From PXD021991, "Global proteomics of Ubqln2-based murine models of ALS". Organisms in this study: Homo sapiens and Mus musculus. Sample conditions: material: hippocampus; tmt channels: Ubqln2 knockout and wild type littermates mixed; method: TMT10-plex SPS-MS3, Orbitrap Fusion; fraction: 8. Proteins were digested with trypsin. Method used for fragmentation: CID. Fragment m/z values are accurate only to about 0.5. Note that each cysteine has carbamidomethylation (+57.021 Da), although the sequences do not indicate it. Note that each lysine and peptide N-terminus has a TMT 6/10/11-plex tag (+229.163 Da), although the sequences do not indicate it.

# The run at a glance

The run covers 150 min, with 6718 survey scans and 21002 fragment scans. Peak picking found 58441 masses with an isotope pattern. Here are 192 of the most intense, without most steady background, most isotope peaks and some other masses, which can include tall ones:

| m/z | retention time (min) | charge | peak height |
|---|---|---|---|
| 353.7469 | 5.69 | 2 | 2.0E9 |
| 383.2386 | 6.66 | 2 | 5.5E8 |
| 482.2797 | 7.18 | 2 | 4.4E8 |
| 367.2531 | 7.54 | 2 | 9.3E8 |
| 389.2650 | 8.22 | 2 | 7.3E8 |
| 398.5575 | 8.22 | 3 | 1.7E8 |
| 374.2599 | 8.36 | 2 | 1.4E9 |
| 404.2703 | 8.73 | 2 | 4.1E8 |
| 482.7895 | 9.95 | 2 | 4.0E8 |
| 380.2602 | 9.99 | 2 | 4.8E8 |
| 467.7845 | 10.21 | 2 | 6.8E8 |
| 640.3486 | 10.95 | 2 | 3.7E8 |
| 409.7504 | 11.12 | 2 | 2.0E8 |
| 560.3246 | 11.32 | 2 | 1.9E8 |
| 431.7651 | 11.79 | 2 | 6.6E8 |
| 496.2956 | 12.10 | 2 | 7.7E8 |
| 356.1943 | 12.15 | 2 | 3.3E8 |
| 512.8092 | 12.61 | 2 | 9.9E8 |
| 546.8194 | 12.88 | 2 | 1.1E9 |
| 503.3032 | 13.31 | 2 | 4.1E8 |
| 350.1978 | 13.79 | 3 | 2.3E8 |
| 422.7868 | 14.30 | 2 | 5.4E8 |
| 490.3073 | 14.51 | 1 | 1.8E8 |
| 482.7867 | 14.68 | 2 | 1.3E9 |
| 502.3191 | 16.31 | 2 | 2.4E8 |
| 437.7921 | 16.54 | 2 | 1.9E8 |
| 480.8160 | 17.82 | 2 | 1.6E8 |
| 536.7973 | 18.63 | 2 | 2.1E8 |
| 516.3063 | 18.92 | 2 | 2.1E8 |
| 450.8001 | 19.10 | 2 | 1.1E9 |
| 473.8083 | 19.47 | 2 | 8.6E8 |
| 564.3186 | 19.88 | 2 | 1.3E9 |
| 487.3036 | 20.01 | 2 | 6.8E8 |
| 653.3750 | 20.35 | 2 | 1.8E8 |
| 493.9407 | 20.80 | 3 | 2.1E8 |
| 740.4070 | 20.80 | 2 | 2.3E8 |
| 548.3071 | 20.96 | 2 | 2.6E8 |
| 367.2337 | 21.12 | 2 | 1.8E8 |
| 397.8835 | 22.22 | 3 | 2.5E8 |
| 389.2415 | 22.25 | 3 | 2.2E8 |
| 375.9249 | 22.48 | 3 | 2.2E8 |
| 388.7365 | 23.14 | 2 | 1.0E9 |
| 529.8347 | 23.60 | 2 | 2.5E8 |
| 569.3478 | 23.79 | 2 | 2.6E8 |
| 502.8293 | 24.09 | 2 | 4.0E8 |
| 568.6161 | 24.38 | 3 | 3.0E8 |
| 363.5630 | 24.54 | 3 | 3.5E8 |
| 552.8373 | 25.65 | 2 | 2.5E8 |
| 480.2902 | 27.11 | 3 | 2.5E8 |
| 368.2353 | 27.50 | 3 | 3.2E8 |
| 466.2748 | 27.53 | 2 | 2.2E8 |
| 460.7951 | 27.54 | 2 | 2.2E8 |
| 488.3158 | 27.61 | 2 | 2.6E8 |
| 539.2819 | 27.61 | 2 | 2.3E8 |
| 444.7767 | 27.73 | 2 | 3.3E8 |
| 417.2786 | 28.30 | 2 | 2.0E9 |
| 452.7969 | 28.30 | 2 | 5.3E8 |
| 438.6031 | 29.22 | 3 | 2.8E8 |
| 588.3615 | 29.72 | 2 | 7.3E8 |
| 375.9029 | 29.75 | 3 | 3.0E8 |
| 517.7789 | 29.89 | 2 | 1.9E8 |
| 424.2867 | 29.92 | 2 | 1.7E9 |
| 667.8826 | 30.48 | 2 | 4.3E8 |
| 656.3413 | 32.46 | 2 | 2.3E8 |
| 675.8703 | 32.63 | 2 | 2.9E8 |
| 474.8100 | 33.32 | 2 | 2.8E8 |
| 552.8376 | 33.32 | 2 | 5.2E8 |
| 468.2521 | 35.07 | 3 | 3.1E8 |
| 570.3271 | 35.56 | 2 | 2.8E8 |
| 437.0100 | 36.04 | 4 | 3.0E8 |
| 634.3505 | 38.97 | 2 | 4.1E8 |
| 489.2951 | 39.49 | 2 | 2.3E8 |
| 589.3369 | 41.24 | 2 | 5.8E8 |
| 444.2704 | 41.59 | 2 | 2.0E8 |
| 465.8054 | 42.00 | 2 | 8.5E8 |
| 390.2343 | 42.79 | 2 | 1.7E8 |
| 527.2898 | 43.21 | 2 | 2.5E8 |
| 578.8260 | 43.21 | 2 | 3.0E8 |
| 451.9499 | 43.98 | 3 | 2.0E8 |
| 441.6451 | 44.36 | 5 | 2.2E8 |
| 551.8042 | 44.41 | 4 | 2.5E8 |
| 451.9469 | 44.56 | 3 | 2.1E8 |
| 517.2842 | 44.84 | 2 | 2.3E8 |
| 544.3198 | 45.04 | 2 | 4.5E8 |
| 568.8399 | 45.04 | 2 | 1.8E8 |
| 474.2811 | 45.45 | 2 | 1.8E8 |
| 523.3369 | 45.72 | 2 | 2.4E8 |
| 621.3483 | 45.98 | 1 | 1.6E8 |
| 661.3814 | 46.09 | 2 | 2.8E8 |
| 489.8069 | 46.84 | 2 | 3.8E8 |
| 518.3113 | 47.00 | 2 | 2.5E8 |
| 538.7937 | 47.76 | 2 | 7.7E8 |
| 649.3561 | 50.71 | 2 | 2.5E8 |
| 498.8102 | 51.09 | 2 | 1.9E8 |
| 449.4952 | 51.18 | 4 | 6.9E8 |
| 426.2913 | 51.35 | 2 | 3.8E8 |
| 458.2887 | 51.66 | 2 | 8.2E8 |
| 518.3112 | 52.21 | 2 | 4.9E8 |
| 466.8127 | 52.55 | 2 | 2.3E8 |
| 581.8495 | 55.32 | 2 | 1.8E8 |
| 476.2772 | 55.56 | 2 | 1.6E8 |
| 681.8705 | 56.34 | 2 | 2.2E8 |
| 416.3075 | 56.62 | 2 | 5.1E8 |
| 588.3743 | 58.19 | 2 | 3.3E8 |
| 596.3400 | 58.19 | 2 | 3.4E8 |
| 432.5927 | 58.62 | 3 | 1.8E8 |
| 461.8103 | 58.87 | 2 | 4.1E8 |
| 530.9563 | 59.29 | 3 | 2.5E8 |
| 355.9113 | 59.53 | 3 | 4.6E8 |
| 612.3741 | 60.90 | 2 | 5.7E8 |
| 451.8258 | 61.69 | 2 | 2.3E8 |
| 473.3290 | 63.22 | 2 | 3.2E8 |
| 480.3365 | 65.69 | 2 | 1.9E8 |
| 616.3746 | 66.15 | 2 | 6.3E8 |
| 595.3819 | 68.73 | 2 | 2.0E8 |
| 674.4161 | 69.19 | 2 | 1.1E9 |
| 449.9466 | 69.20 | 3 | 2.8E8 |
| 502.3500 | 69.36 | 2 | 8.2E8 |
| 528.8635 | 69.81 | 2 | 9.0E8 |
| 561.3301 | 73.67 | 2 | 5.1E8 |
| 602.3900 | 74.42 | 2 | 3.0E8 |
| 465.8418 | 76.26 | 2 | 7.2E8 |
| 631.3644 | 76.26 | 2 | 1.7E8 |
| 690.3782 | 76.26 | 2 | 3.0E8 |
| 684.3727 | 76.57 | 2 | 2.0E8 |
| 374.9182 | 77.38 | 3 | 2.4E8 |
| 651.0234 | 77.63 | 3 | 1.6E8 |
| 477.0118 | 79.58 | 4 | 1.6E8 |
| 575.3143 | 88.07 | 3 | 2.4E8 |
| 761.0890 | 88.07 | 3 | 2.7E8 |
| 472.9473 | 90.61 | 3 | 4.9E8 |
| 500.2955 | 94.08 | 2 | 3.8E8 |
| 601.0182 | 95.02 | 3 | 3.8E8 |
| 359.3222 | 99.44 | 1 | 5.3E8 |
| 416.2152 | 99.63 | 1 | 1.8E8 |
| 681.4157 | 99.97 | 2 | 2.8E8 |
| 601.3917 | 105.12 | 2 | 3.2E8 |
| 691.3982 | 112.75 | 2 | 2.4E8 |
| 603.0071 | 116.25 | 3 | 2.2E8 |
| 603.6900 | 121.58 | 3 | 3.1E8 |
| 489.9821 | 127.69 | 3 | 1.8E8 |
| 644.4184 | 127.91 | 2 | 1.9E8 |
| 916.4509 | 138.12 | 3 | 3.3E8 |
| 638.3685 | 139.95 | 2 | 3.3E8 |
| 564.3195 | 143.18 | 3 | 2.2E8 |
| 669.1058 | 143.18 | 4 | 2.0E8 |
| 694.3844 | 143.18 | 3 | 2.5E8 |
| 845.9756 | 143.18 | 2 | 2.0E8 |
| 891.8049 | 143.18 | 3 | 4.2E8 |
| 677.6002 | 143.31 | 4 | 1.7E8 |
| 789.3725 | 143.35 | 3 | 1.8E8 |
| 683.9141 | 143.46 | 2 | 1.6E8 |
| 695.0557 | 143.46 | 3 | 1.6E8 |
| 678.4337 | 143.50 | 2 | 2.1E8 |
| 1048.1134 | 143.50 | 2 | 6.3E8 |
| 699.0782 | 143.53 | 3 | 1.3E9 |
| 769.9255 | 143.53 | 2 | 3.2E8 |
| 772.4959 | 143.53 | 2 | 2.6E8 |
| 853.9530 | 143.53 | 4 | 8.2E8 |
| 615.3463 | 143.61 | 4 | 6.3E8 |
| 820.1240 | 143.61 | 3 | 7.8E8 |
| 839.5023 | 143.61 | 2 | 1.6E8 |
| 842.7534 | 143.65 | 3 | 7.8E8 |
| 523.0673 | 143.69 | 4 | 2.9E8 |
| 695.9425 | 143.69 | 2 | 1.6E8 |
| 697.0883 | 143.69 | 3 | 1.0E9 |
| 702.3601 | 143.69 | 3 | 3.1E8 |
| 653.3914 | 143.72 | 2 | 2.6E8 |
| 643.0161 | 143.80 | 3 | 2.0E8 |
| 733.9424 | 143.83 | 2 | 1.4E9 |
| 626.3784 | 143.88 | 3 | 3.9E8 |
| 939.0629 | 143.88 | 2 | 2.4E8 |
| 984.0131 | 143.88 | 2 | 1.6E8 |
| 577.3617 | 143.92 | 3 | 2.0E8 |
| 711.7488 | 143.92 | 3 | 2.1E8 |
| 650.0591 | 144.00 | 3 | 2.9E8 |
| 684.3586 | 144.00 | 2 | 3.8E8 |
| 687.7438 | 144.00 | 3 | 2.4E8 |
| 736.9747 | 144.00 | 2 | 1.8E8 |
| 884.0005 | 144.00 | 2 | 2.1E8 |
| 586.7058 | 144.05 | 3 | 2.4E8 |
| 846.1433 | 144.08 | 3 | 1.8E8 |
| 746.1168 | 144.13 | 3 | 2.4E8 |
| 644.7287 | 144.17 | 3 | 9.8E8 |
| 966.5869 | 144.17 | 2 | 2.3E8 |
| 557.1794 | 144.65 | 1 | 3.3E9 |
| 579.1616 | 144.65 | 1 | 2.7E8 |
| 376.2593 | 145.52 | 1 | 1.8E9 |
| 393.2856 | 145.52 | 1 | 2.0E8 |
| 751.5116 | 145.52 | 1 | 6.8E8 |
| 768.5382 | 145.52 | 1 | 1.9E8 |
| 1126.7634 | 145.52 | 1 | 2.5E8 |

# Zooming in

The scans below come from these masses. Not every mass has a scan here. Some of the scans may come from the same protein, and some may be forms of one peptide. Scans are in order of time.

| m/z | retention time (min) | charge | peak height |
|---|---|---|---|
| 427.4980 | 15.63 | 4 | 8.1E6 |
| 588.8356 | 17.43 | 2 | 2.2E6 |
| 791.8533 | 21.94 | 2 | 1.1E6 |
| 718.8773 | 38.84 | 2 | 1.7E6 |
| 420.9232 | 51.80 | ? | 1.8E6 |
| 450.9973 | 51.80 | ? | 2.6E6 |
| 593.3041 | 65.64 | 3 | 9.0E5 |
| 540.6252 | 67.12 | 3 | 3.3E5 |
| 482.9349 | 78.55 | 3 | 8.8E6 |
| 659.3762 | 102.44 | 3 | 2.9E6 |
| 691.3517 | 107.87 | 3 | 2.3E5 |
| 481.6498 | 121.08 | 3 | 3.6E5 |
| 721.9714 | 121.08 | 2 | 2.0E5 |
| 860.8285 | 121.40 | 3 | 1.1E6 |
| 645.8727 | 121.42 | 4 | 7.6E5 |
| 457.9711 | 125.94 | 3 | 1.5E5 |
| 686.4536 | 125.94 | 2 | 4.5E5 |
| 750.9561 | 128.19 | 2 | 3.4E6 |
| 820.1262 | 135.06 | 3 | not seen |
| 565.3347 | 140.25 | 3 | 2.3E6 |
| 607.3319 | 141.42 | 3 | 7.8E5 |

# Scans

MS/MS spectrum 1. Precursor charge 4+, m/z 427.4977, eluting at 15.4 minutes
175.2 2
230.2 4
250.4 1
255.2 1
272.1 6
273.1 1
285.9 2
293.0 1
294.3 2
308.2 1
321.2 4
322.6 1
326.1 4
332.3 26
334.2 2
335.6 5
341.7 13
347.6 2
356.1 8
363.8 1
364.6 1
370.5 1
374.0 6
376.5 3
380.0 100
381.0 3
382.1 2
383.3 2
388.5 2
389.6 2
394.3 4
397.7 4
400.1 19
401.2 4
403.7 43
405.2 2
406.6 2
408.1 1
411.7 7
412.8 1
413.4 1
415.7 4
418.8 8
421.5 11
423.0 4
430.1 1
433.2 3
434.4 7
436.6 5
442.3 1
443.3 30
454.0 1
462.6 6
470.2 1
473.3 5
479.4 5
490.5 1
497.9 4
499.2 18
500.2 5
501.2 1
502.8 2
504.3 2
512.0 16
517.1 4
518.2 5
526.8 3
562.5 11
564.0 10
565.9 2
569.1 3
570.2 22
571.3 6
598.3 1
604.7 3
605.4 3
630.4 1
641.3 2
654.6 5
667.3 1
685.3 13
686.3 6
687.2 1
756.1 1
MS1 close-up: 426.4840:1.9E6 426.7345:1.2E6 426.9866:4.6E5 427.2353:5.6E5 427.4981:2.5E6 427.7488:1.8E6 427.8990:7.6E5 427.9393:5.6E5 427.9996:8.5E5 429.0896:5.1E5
First choice: KGPGSHDAVQPR
Confidence in the match: almost certain
Identified fragments:
y2 272.1
b6+++ 341.7
b7+++ 380.0
y3 400.1
y3 M+1 401.2
b8+++ 403.7
y7++ 411.7
b5++ 443.3
y4 499.2
y4 M+1 500.2
b6++ 512.0
y5 570.2
y5 M+1 571.3
y6 685.3
y6 M+1 686.3

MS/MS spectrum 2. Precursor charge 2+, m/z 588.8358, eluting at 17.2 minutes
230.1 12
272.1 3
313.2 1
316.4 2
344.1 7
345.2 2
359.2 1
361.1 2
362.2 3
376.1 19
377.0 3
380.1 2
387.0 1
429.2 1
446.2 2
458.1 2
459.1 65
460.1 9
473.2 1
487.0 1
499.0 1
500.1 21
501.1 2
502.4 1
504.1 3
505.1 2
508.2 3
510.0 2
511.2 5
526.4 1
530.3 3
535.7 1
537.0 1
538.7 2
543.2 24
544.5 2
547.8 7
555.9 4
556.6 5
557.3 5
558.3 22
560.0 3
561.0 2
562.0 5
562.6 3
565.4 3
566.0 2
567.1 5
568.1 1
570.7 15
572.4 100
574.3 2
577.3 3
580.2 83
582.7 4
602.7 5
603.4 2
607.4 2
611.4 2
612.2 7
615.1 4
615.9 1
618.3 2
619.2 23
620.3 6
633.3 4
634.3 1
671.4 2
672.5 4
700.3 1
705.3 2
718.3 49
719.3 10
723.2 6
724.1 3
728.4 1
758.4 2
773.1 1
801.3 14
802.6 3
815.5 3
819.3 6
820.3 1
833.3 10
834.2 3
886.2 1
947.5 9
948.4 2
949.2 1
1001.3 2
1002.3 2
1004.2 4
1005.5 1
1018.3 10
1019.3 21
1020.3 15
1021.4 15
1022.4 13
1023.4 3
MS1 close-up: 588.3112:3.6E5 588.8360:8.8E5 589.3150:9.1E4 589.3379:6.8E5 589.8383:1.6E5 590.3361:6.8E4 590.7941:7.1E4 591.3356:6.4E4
First choice: NDVGGEK
Confidence in the match: almost certain
Identified fragments:
b1 344.1
y1 376.1
y1 M+1 377.0
b2 459.1
b2 M+1 460.1
b3 558.3
b4 615.1
y4 619.2
y4 M+1 620.3
y5 718.3
y5 M+1 719.3
b6 801.3
y6 833.3
y6 M+1 834.2

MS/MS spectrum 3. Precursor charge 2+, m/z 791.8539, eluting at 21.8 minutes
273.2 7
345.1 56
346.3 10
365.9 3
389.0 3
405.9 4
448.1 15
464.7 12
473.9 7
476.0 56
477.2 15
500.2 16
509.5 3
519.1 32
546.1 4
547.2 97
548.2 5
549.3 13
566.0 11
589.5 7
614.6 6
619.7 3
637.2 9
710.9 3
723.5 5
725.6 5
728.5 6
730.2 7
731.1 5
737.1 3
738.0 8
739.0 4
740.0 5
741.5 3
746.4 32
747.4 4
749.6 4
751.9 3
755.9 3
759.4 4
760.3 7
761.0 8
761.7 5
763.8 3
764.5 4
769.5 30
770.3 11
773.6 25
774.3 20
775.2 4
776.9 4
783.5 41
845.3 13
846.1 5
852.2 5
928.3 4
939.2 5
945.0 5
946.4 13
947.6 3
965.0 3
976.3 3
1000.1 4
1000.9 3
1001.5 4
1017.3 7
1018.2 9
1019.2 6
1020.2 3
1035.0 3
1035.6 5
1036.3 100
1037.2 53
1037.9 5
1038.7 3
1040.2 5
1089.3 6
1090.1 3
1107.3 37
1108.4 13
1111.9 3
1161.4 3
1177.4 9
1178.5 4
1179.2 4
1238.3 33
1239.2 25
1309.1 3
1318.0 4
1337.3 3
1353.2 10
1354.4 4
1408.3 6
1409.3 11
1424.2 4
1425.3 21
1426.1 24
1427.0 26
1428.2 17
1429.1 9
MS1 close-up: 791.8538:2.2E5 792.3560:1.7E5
First choice: DMAPSNTACCAR
Confidence in the match: almost certain
Identified fragments:
b1 345.1
y3-NH3 389.0
y3 405.9
a2 448.1
b2 476.0
b2 M+1 477.2
a3 519.1
b3 547.2
b3 M+1 548.2
y4 566.0
y11++ 619.7
y5 637.2
b6 845.3
b6 M+1 846.1
y7 852.2
b7-H2O 928.3
y8 939.2
b7 946.4
b8 1017.3
y9-H2O 1018.2
y9-H2O M+1 1019.2
y9 1036.3
y9 M+1 1037.2
y10-H2O 1089.3
y10-H2O M+1 1090.1
y10 1107.3
y10 M+1 1108.4
b9 1177.4
b9 M+1 1178.5
y11 1238.3
y11 M+1 1239.2

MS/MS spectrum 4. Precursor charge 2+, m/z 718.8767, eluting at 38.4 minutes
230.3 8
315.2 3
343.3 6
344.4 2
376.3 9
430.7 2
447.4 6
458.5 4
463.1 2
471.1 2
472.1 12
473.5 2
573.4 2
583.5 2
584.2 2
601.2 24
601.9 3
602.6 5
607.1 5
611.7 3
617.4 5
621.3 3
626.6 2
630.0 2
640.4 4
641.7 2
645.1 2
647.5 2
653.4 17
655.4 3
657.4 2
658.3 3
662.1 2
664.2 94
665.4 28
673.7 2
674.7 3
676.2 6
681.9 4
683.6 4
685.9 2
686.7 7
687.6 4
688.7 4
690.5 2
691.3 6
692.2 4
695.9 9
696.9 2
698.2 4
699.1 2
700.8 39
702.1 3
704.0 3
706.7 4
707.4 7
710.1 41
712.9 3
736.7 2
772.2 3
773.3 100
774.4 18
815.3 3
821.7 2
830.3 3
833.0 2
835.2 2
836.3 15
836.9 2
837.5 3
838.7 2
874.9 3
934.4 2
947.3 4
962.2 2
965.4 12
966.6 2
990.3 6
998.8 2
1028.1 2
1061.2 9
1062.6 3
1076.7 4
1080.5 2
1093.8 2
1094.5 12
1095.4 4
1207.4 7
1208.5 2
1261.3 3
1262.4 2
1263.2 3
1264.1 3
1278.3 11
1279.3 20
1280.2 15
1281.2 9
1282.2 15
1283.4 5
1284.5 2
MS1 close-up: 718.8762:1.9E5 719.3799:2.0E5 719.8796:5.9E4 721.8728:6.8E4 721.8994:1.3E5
First choice: LEEGDGCAK
Confidence in the match: almost certain
Identified fragments:
a1 315.2
b1 343.3
y1 376.3
y2 447.4
b2 472.1
b3 601.2
y3 607.1
b4-H2O 640.4
b4 658.3
y4 664.2
y4 M+1 665.4
p-H2O++ 710.1
b5 773.3
b5 M+1 774.4
b6 830.3
y6 836.3
y7-H2O 947.3
y7 965.4
b7 990.3
b8 1061.2
y8 1094.5
y8 M+1 1095.4

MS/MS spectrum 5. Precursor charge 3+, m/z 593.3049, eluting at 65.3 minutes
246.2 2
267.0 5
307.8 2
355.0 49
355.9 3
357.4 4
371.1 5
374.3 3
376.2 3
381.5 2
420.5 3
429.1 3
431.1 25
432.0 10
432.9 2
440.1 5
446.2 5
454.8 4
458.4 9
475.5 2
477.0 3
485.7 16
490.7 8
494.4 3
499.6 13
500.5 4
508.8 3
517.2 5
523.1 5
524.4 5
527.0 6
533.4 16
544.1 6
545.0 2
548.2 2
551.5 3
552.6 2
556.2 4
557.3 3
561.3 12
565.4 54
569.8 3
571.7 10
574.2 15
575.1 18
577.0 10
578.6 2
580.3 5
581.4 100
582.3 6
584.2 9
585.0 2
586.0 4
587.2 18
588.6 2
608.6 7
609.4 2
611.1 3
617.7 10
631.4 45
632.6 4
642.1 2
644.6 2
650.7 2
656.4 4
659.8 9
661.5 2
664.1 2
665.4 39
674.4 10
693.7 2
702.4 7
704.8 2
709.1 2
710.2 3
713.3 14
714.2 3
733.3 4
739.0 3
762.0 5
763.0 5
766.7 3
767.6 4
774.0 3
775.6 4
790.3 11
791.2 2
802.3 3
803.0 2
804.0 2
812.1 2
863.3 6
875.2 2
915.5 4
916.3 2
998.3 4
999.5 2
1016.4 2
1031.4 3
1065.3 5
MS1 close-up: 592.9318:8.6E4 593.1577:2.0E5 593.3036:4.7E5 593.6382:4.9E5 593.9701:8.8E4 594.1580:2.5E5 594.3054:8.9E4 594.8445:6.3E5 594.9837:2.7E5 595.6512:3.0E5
First choice: GETPVN[+0.9840]STMSIGQAR
Confidence in the match: highly likely
Identified fragments:
y2 246.2
y3 374.3
y4 431.1
y4 M+1 432.0
b7++ 458.4
b3 517.2
y10++ 533.4
b9-H2O++ 565.4
b10++ 617.7
y6 or y12++ 631.4
b11-H2O++ 665.4
b11++ 674.4
b5 713.3
b5 M+1 714.2
y8 863.3
b7 915.5
b7 M+1 916.3
b8 1016.4

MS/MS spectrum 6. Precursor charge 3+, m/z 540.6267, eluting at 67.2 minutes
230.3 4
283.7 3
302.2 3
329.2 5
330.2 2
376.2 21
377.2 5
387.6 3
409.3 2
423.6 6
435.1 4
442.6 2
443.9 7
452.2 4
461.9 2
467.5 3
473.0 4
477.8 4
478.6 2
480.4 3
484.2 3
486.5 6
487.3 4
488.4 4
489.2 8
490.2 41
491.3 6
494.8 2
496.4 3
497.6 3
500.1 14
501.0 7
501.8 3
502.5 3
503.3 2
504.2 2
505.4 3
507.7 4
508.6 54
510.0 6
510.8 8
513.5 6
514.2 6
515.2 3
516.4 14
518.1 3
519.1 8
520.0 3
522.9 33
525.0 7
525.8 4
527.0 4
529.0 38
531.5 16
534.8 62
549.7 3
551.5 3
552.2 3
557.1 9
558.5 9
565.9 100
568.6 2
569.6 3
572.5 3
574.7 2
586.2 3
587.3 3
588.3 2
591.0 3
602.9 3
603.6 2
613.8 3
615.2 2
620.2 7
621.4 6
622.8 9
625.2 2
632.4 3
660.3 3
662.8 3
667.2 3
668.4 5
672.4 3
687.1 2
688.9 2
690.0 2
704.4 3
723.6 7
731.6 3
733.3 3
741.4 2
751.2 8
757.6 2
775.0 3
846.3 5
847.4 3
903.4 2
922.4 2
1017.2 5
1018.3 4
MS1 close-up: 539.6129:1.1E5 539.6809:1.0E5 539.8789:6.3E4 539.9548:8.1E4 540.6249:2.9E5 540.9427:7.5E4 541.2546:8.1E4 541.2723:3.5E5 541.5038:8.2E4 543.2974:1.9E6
First choice: DDSLDAGNLNK
Confidence in the match: highly likely
Identified fragments:
y1 376.2
y1 M+1 377.2
y2 490.2
y2 M+1 491.3
b8-H2O++ 500.1
a3 519.1
p-H2O+++ 534.8
b9-H2O++ 557.1
b9++ 565.9
b10++ 622.8
b4 660.3
b7 903.4

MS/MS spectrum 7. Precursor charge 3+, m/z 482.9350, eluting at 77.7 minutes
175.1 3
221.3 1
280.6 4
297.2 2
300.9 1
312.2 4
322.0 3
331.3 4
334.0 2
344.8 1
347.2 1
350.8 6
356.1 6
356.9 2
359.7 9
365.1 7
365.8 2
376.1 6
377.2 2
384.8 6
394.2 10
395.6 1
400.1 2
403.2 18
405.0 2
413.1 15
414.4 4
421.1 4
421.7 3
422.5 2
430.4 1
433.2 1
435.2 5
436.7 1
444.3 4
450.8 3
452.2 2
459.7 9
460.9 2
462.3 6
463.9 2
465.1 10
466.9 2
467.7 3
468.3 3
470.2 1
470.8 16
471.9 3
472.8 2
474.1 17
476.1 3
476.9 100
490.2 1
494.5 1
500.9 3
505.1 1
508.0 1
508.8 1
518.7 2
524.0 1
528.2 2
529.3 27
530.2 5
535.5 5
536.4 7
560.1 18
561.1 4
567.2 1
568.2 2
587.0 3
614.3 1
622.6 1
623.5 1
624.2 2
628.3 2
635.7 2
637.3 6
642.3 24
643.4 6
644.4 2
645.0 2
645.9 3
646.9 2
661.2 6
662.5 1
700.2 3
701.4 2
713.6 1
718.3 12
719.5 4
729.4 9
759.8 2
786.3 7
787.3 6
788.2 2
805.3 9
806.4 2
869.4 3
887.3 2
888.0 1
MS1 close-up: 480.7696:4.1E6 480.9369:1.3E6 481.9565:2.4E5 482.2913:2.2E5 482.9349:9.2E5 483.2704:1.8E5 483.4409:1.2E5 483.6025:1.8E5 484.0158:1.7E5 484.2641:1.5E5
First choice: GLEISGTFTHR
Confidence in the match: almost certain
Identified fragments:
y1 175.1
y5++ 331.3
y6++ 359.7
b5++ 365.1
y7-H2O++ or b6++ 394.2
b2 400.1
y7++ 403.2
y3 413.1
y8++ 459.7
p-H2O+++ 476.9
b3 529.3
b3 M+1 530.2
y4 560.1
y4 M+1 561.1
b9++ 568.2
b4 642.3
b4 M+1 643.4
y5 661.2
y6 718.3
y6 M+1 719.5
b5 729.4
b6 786.3
y7 805.3
y7 M+1 806.4
b7-H2O 869.4

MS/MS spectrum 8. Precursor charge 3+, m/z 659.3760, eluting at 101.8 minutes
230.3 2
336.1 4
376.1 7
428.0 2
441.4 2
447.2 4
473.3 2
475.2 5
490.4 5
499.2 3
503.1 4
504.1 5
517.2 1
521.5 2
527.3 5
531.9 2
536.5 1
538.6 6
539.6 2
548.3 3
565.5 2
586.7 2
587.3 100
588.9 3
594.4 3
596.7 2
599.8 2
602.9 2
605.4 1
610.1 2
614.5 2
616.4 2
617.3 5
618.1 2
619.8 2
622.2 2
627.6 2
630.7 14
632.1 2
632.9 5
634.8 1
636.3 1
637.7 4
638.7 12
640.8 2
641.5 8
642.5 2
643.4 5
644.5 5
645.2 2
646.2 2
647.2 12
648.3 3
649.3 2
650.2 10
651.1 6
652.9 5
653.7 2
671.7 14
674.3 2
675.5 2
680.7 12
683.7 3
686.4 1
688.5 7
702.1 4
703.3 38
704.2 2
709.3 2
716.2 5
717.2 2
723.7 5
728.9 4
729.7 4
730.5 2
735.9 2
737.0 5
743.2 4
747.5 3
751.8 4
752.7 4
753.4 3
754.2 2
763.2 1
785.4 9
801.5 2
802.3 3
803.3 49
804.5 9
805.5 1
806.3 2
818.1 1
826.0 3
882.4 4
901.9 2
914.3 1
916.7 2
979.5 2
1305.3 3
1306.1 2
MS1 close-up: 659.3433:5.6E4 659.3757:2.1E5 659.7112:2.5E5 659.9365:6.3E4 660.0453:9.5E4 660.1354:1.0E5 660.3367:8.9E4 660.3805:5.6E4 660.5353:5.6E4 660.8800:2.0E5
First choice: EDEISPPPPNPVVK
Confidence in the match: almost certain
Identified fragments:
y4++ 336.1
y1 376.1
y2 475.2
b7++ 499.2
y9++ 587.3
y10++ 630.7
b4 716.2
b4 M+1 717.2
y5 785.4
b5 803.3
b5 M+1 804.5
y6 882.4
y7 979.5

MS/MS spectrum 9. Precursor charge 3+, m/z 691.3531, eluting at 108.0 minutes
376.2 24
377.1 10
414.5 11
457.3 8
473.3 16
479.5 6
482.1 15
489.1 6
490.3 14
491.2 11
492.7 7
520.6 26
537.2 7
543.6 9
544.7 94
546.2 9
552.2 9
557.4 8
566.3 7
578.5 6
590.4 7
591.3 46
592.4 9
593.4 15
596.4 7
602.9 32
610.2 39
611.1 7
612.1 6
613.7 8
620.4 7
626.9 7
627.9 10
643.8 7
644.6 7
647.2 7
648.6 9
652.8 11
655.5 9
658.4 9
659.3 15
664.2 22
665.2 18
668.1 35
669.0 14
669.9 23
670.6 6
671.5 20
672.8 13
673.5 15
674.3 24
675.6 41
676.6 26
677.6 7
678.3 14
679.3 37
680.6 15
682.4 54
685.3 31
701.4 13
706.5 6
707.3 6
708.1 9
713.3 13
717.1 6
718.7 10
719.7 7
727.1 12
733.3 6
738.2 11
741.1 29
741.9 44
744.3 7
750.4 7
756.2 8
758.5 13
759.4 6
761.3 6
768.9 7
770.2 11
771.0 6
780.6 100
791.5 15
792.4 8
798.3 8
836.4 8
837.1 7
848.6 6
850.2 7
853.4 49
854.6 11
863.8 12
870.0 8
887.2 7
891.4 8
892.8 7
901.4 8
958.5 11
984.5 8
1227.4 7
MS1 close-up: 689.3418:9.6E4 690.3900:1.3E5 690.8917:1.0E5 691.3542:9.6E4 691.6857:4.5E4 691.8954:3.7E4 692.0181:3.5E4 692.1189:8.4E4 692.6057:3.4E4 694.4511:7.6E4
First choice: QGHIYMEMN[+0.9840]FTNK
Confidence in the match: almost certain
Identified fragments:
y1 376.2
y2 490.3
y6++ 492.7
b7++ 544.7
b3 552.2
y7++ 557.4
y3 591.3
y3 M+1 592.4
b8++ 610.2
b4-H2O 647.2
b9++ 668.1
p-H2O+++ 685.3
y4 738.2
y5-NH3 836.4
y5 853.4
y6 984.5

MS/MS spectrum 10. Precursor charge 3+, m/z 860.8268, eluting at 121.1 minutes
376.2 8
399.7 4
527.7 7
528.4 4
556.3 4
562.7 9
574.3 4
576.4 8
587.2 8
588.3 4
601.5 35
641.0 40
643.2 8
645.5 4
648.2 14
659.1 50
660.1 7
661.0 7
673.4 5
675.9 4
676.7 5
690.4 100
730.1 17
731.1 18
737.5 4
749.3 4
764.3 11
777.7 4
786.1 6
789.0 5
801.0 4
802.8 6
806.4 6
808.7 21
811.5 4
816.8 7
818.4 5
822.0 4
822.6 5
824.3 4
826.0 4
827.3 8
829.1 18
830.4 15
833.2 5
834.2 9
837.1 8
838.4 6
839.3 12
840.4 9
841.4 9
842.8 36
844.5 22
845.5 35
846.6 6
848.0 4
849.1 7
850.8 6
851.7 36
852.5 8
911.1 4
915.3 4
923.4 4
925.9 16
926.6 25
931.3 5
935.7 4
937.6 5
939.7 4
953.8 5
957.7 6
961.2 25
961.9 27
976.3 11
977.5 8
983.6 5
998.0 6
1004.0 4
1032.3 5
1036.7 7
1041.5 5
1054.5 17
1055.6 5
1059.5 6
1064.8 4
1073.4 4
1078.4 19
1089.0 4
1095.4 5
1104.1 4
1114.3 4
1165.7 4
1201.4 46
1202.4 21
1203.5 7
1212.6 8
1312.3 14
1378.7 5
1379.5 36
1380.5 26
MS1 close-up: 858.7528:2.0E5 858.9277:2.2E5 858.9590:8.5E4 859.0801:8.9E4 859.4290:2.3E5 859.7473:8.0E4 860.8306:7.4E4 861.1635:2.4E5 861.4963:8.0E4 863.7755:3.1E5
First choice: KPIQEPEVPQMDAPSVK
Confidence in the match: almost certain
Identified fragments:
y1 376.2
b6++ 576.4
b1 587.2
b1 M+1 588.3
y9++ 601.5
b7++ 641.0
y4 659.1
y4 M+1 660.1
b8++ 690.4
y5 or b9-H2O++ 730.1
y12++ 764.3
b10++ 802.8
y6-H2O 827.3
y6 845.5
y6 M+1 846.6
b12++ 925.9
b13++ 961.9
y7 976.3
y7 M+1 977.5
b5 1054.5
b5 M+1 1055.6
y9 1201.4
y9 M+1 1202.4
b8 1379.5
b8 M+1 1380.5

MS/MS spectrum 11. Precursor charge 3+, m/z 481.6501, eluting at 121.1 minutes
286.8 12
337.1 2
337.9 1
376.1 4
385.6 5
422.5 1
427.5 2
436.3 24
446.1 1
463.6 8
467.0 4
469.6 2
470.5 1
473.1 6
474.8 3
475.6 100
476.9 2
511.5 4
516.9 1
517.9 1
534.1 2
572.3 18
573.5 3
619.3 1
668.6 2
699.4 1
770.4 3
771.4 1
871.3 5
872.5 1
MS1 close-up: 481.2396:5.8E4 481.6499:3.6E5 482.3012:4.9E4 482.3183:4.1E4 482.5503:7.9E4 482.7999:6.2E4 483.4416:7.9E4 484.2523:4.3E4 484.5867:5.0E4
First choice: LTAALATPVK
Confidence in the match: almost certain
Identified fragments:
y3++ 286.8
y4++ 337.1
y1 376.1
b6++ 385.6
b7++ 436.3
p-H2O+++ 475.6
y3 572.3
y3 M+1 573.5
b5 699.4
b6 770.4
b6 M+1 771.4
b7 871.3
b7 M+1 872.5

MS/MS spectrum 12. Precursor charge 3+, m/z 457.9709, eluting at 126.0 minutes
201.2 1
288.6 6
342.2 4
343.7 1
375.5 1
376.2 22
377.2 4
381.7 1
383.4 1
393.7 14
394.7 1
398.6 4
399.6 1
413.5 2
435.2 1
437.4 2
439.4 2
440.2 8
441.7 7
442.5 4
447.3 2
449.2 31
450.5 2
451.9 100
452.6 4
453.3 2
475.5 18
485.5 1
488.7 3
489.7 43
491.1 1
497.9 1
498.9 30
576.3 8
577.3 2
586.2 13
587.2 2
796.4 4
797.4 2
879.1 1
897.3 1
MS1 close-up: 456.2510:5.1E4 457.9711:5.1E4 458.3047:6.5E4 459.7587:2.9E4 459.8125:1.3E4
First choice: LGSVPLTVK
Confidence in the match: almost certain
Identified fragments:
y3++ 288.6
b5++ 342.2
y1 376.2
y1 M+1 377.2
y5++ 393.7
b6++ 398.6
b7-H2O++ 440.2
b7++ 449.2
p-H2O+++ 451.9
b8-H2O++ 489.7
b8++ 498.9
y3 576.3
y3 M+1 577.3
b4 586.2
b4 M+1 587.2
b6 796.4
b6 M+1 797.4

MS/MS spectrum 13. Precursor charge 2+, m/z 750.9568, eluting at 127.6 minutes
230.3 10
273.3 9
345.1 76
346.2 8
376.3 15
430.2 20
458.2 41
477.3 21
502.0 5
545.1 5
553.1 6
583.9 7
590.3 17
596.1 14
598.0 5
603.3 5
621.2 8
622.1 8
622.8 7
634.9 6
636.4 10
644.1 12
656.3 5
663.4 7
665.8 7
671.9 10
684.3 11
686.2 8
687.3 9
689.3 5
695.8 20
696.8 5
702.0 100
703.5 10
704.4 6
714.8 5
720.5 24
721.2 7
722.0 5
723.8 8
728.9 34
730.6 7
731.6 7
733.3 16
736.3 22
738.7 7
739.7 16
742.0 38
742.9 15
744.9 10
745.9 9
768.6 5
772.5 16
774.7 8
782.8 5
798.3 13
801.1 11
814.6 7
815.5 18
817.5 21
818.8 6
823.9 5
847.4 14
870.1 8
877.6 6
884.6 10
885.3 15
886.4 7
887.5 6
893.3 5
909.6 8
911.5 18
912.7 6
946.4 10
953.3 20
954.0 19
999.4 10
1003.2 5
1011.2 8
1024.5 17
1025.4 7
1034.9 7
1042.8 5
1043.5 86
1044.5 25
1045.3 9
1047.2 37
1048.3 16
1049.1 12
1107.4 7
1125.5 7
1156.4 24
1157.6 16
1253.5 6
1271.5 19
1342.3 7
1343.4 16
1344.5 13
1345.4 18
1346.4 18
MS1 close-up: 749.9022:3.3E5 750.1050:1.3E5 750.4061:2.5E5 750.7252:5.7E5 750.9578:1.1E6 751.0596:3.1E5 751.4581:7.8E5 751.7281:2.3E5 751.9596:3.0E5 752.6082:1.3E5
First choice: DLPENLLTK
Confidence in the match: almost certain
Identified fragments:
b1 345.1
y1 376.3
a2 430.2
b2 458.2
y2 477.3
y3 590.3
a4 656.3
b4 684.3
y4 703.5
y4 M+1 704.4
p-H2O++ 742.0
b5 798.3
y5 817.5
b6-H2O 893.3
b6 911.5
y6 946.4
b7 1024.5
b7 M+1 1025.4
y7 1043.5
y7 M+1 1044.5
b8-H2O 1107.4
b8 1125.5
y8 1156.4

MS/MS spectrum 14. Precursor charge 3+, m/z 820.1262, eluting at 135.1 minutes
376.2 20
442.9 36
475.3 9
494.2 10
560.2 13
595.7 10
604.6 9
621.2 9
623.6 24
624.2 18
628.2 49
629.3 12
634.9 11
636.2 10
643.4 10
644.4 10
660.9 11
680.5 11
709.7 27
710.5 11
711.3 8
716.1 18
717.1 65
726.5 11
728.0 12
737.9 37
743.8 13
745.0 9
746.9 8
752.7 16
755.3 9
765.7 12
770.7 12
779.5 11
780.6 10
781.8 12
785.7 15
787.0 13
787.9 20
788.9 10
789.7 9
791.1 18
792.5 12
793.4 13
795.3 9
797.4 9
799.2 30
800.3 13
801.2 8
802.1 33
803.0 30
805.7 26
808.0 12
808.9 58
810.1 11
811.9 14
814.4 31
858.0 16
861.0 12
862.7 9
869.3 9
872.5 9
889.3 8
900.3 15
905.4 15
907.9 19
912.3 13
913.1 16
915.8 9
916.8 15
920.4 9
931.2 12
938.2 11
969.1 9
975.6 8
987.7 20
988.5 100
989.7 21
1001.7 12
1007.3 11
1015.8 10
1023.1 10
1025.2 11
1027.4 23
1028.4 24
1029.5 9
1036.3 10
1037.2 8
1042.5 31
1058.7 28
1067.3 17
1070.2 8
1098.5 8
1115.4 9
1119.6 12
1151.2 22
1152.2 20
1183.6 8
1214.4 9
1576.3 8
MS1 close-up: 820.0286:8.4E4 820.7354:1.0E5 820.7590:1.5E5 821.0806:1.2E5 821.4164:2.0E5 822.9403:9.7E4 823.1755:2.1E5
First choice: none found

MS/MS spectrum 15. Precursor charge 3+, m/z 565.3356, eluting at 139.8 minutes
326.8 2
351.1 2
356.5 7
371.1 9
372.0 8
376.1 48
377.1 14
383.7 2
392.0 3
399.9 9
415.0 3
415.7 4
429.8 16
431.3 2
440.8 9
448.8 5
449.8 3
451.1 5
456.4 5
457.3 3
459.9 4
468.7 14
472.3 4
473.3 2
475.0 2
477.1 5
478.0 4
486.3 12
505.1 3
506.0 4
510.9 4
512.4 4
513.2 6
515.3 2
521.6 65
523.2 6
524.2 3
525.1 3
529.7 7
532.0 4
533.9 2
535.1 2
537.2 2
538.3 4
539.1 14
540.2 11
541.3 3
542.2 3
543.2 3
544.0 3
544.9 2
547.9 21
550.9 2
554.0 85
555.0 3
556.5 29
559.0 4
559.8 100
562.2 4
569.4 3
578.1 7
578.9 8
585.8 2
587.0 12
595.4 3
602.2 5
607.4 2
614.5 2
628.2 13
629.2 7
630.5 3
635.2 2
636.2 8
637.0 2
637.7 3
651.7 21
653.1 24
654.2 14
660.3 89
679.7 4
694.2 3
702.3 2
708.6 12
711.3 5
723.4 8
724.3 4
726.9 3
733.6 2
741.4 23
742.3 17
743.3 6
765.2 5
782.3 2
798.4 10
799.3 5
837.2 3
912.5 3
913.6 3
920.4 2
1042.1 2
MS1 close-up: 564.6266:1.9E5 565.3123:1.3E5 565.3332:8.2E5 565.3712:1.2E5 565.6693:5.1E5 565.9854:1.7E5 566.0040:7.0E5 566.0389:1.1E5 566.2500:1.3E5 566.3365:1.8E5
First choice: LTALLGNENYK
Confidence in the match: almost certain
Identified fragments:
b5++ 371.1
y1 376.1
y1 M+1 377.1
b6++ 399.9
b8++ 521.6
y2 539.1
b4 628.2
y3-NH3 636.2
y3-NH3 M+1 637.0
y3 653.1
b10++ 660.3
b5 741.4
b6 798.4
b6 M+1 799.3

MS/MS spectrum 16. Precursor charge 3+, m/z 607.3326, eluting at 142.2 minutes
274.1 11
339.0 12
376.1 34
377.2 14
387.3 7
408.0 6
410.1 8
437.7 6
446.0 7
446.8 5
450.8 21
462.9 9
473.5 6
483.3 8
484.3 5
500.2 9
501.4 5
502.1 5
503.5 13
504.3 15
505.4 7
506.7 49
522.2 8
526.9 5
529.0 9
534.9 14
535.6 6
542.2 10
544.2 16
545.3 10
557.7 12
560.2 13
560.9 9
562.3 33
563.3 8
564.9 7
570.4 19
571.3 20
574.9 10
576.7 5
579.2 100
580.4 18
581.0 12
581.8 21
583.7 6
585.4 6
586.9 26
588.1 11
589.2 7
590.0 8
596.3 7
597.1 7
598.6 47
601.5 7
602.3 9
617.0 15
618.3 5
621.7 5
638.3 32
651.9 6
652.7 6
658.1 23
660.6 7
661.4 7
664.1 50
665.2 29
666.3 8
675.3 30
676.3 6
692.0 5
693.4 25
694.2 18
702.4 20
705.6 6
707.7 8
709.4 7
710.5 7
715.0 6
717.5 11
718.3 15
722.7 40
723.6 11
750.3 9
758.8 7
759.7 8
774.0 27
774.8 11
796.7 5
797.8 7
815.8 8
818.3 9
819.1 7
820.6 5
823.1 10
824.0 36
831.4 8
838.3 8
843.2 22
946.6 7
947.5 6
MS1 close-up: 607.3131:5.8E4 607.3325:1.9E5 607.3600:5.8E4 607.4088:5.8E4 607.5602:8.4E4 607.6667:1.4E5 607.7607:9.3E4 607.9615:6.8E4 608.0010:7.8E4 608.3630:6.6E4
First choice: M[+15.9949]MGVPLQCSALLVR
Confidence in the match: highly likely
Could also be: MM[+15.9949]GVPLQCSALLVR (less likely)
The peaks do not settle the modification site.
Identified fragments for the leading candidate:
y2 274.1
y4 500.2
y5 571.3
y10++ 579.2
b8++ 581.8
y6 658.1
b4 664.1
b11++ 717.5
y13++ 722.7
b12++ 774.0
y7 818.3

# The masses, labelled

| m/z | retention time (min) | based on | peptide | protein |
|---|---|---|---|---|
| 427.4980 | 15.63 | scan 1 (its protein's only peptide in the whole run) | KGPGSHDAVQPR | Reps1 (rests on one peptide) |
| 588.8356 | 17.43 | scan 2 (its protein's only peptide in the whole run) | NDVGGEK | Sema4a (rests on one peptide) |
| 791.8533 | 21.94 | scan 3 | DMAPSNTACCAR | Lrrc4c |
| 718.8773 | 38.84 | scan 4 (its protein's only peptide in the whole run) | LEEGDGCAK | Add1 (rests on one peptide) |
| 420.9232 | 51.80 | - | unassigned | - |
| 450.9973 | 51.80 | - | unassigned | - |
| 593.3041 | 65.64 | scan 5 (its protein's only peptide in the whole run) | GETPVN[+0.9840]STMSIGQAR | Gng3 (rests on one peptide) |
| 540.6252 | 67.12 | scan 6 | DDSLDAGNLNK | Mdn1 |
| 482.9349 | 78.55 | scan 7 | GLEISGTFTHR | Ap2b1 |
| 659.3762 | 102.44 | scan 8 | EDEISPPPPNPVVK | Prkar1a |
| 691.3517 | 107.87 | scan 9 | QGHIYMEMN[+0.9840]FTNK | Ap2b1 |
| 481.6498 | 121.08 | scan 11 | LTAALATPVK | Mdn1 |
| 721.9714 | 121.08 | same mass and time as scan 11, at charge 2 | LTAALATPVK | Mdn1 |
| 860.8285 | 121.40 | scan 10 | KPIQEPEVPQMDAPSVK | Ralbp1 |
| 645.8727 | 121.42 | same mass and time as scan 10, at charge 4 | KPIQEPEVPQMDAPSVK | Ralbp1 |
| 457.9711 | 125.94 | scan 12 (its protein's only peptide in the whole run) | LGSVPLTVK | Tcaf1 (rests on one peptide) |
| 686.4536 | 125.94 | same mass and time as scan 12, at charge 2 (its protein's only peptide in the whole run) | LGSVPLTVK | Tcaf1 (rests on one peptide) |
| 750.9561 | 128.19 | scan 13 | DLPENLLTK | Ralbp1 |
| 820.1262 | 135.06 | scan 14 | unassigned | - |
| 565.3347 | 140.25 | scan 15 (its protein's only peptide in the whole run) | LTALLGNENYK | Kifap3 (rests on one peptide) |
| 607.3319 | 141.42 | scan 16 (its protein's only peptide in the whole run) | M[+15.9949]MGVPLQCSALLVR (site uncertain) | Gad2 (rests on one peptide) |

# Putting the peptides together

- Scans 6 and 11: 2 peptides of Midasin (Mdn1, A2ANY6). These scans cover residues 4197-4206 and 4806-4816 of its 5589 residues.
- Scans 7 and 9: 2 peptides of AP-2 complex subunit beta (Ap2b1, Q9DBG3). These scans cover residues 722-745 of its 937 residues.
- Scans 10 and 13: 2 peptides of RalA-binding protein 1 (Ralbp1, Q62172). These scans cover residues 171-187 and 273-281 of its 648 residues.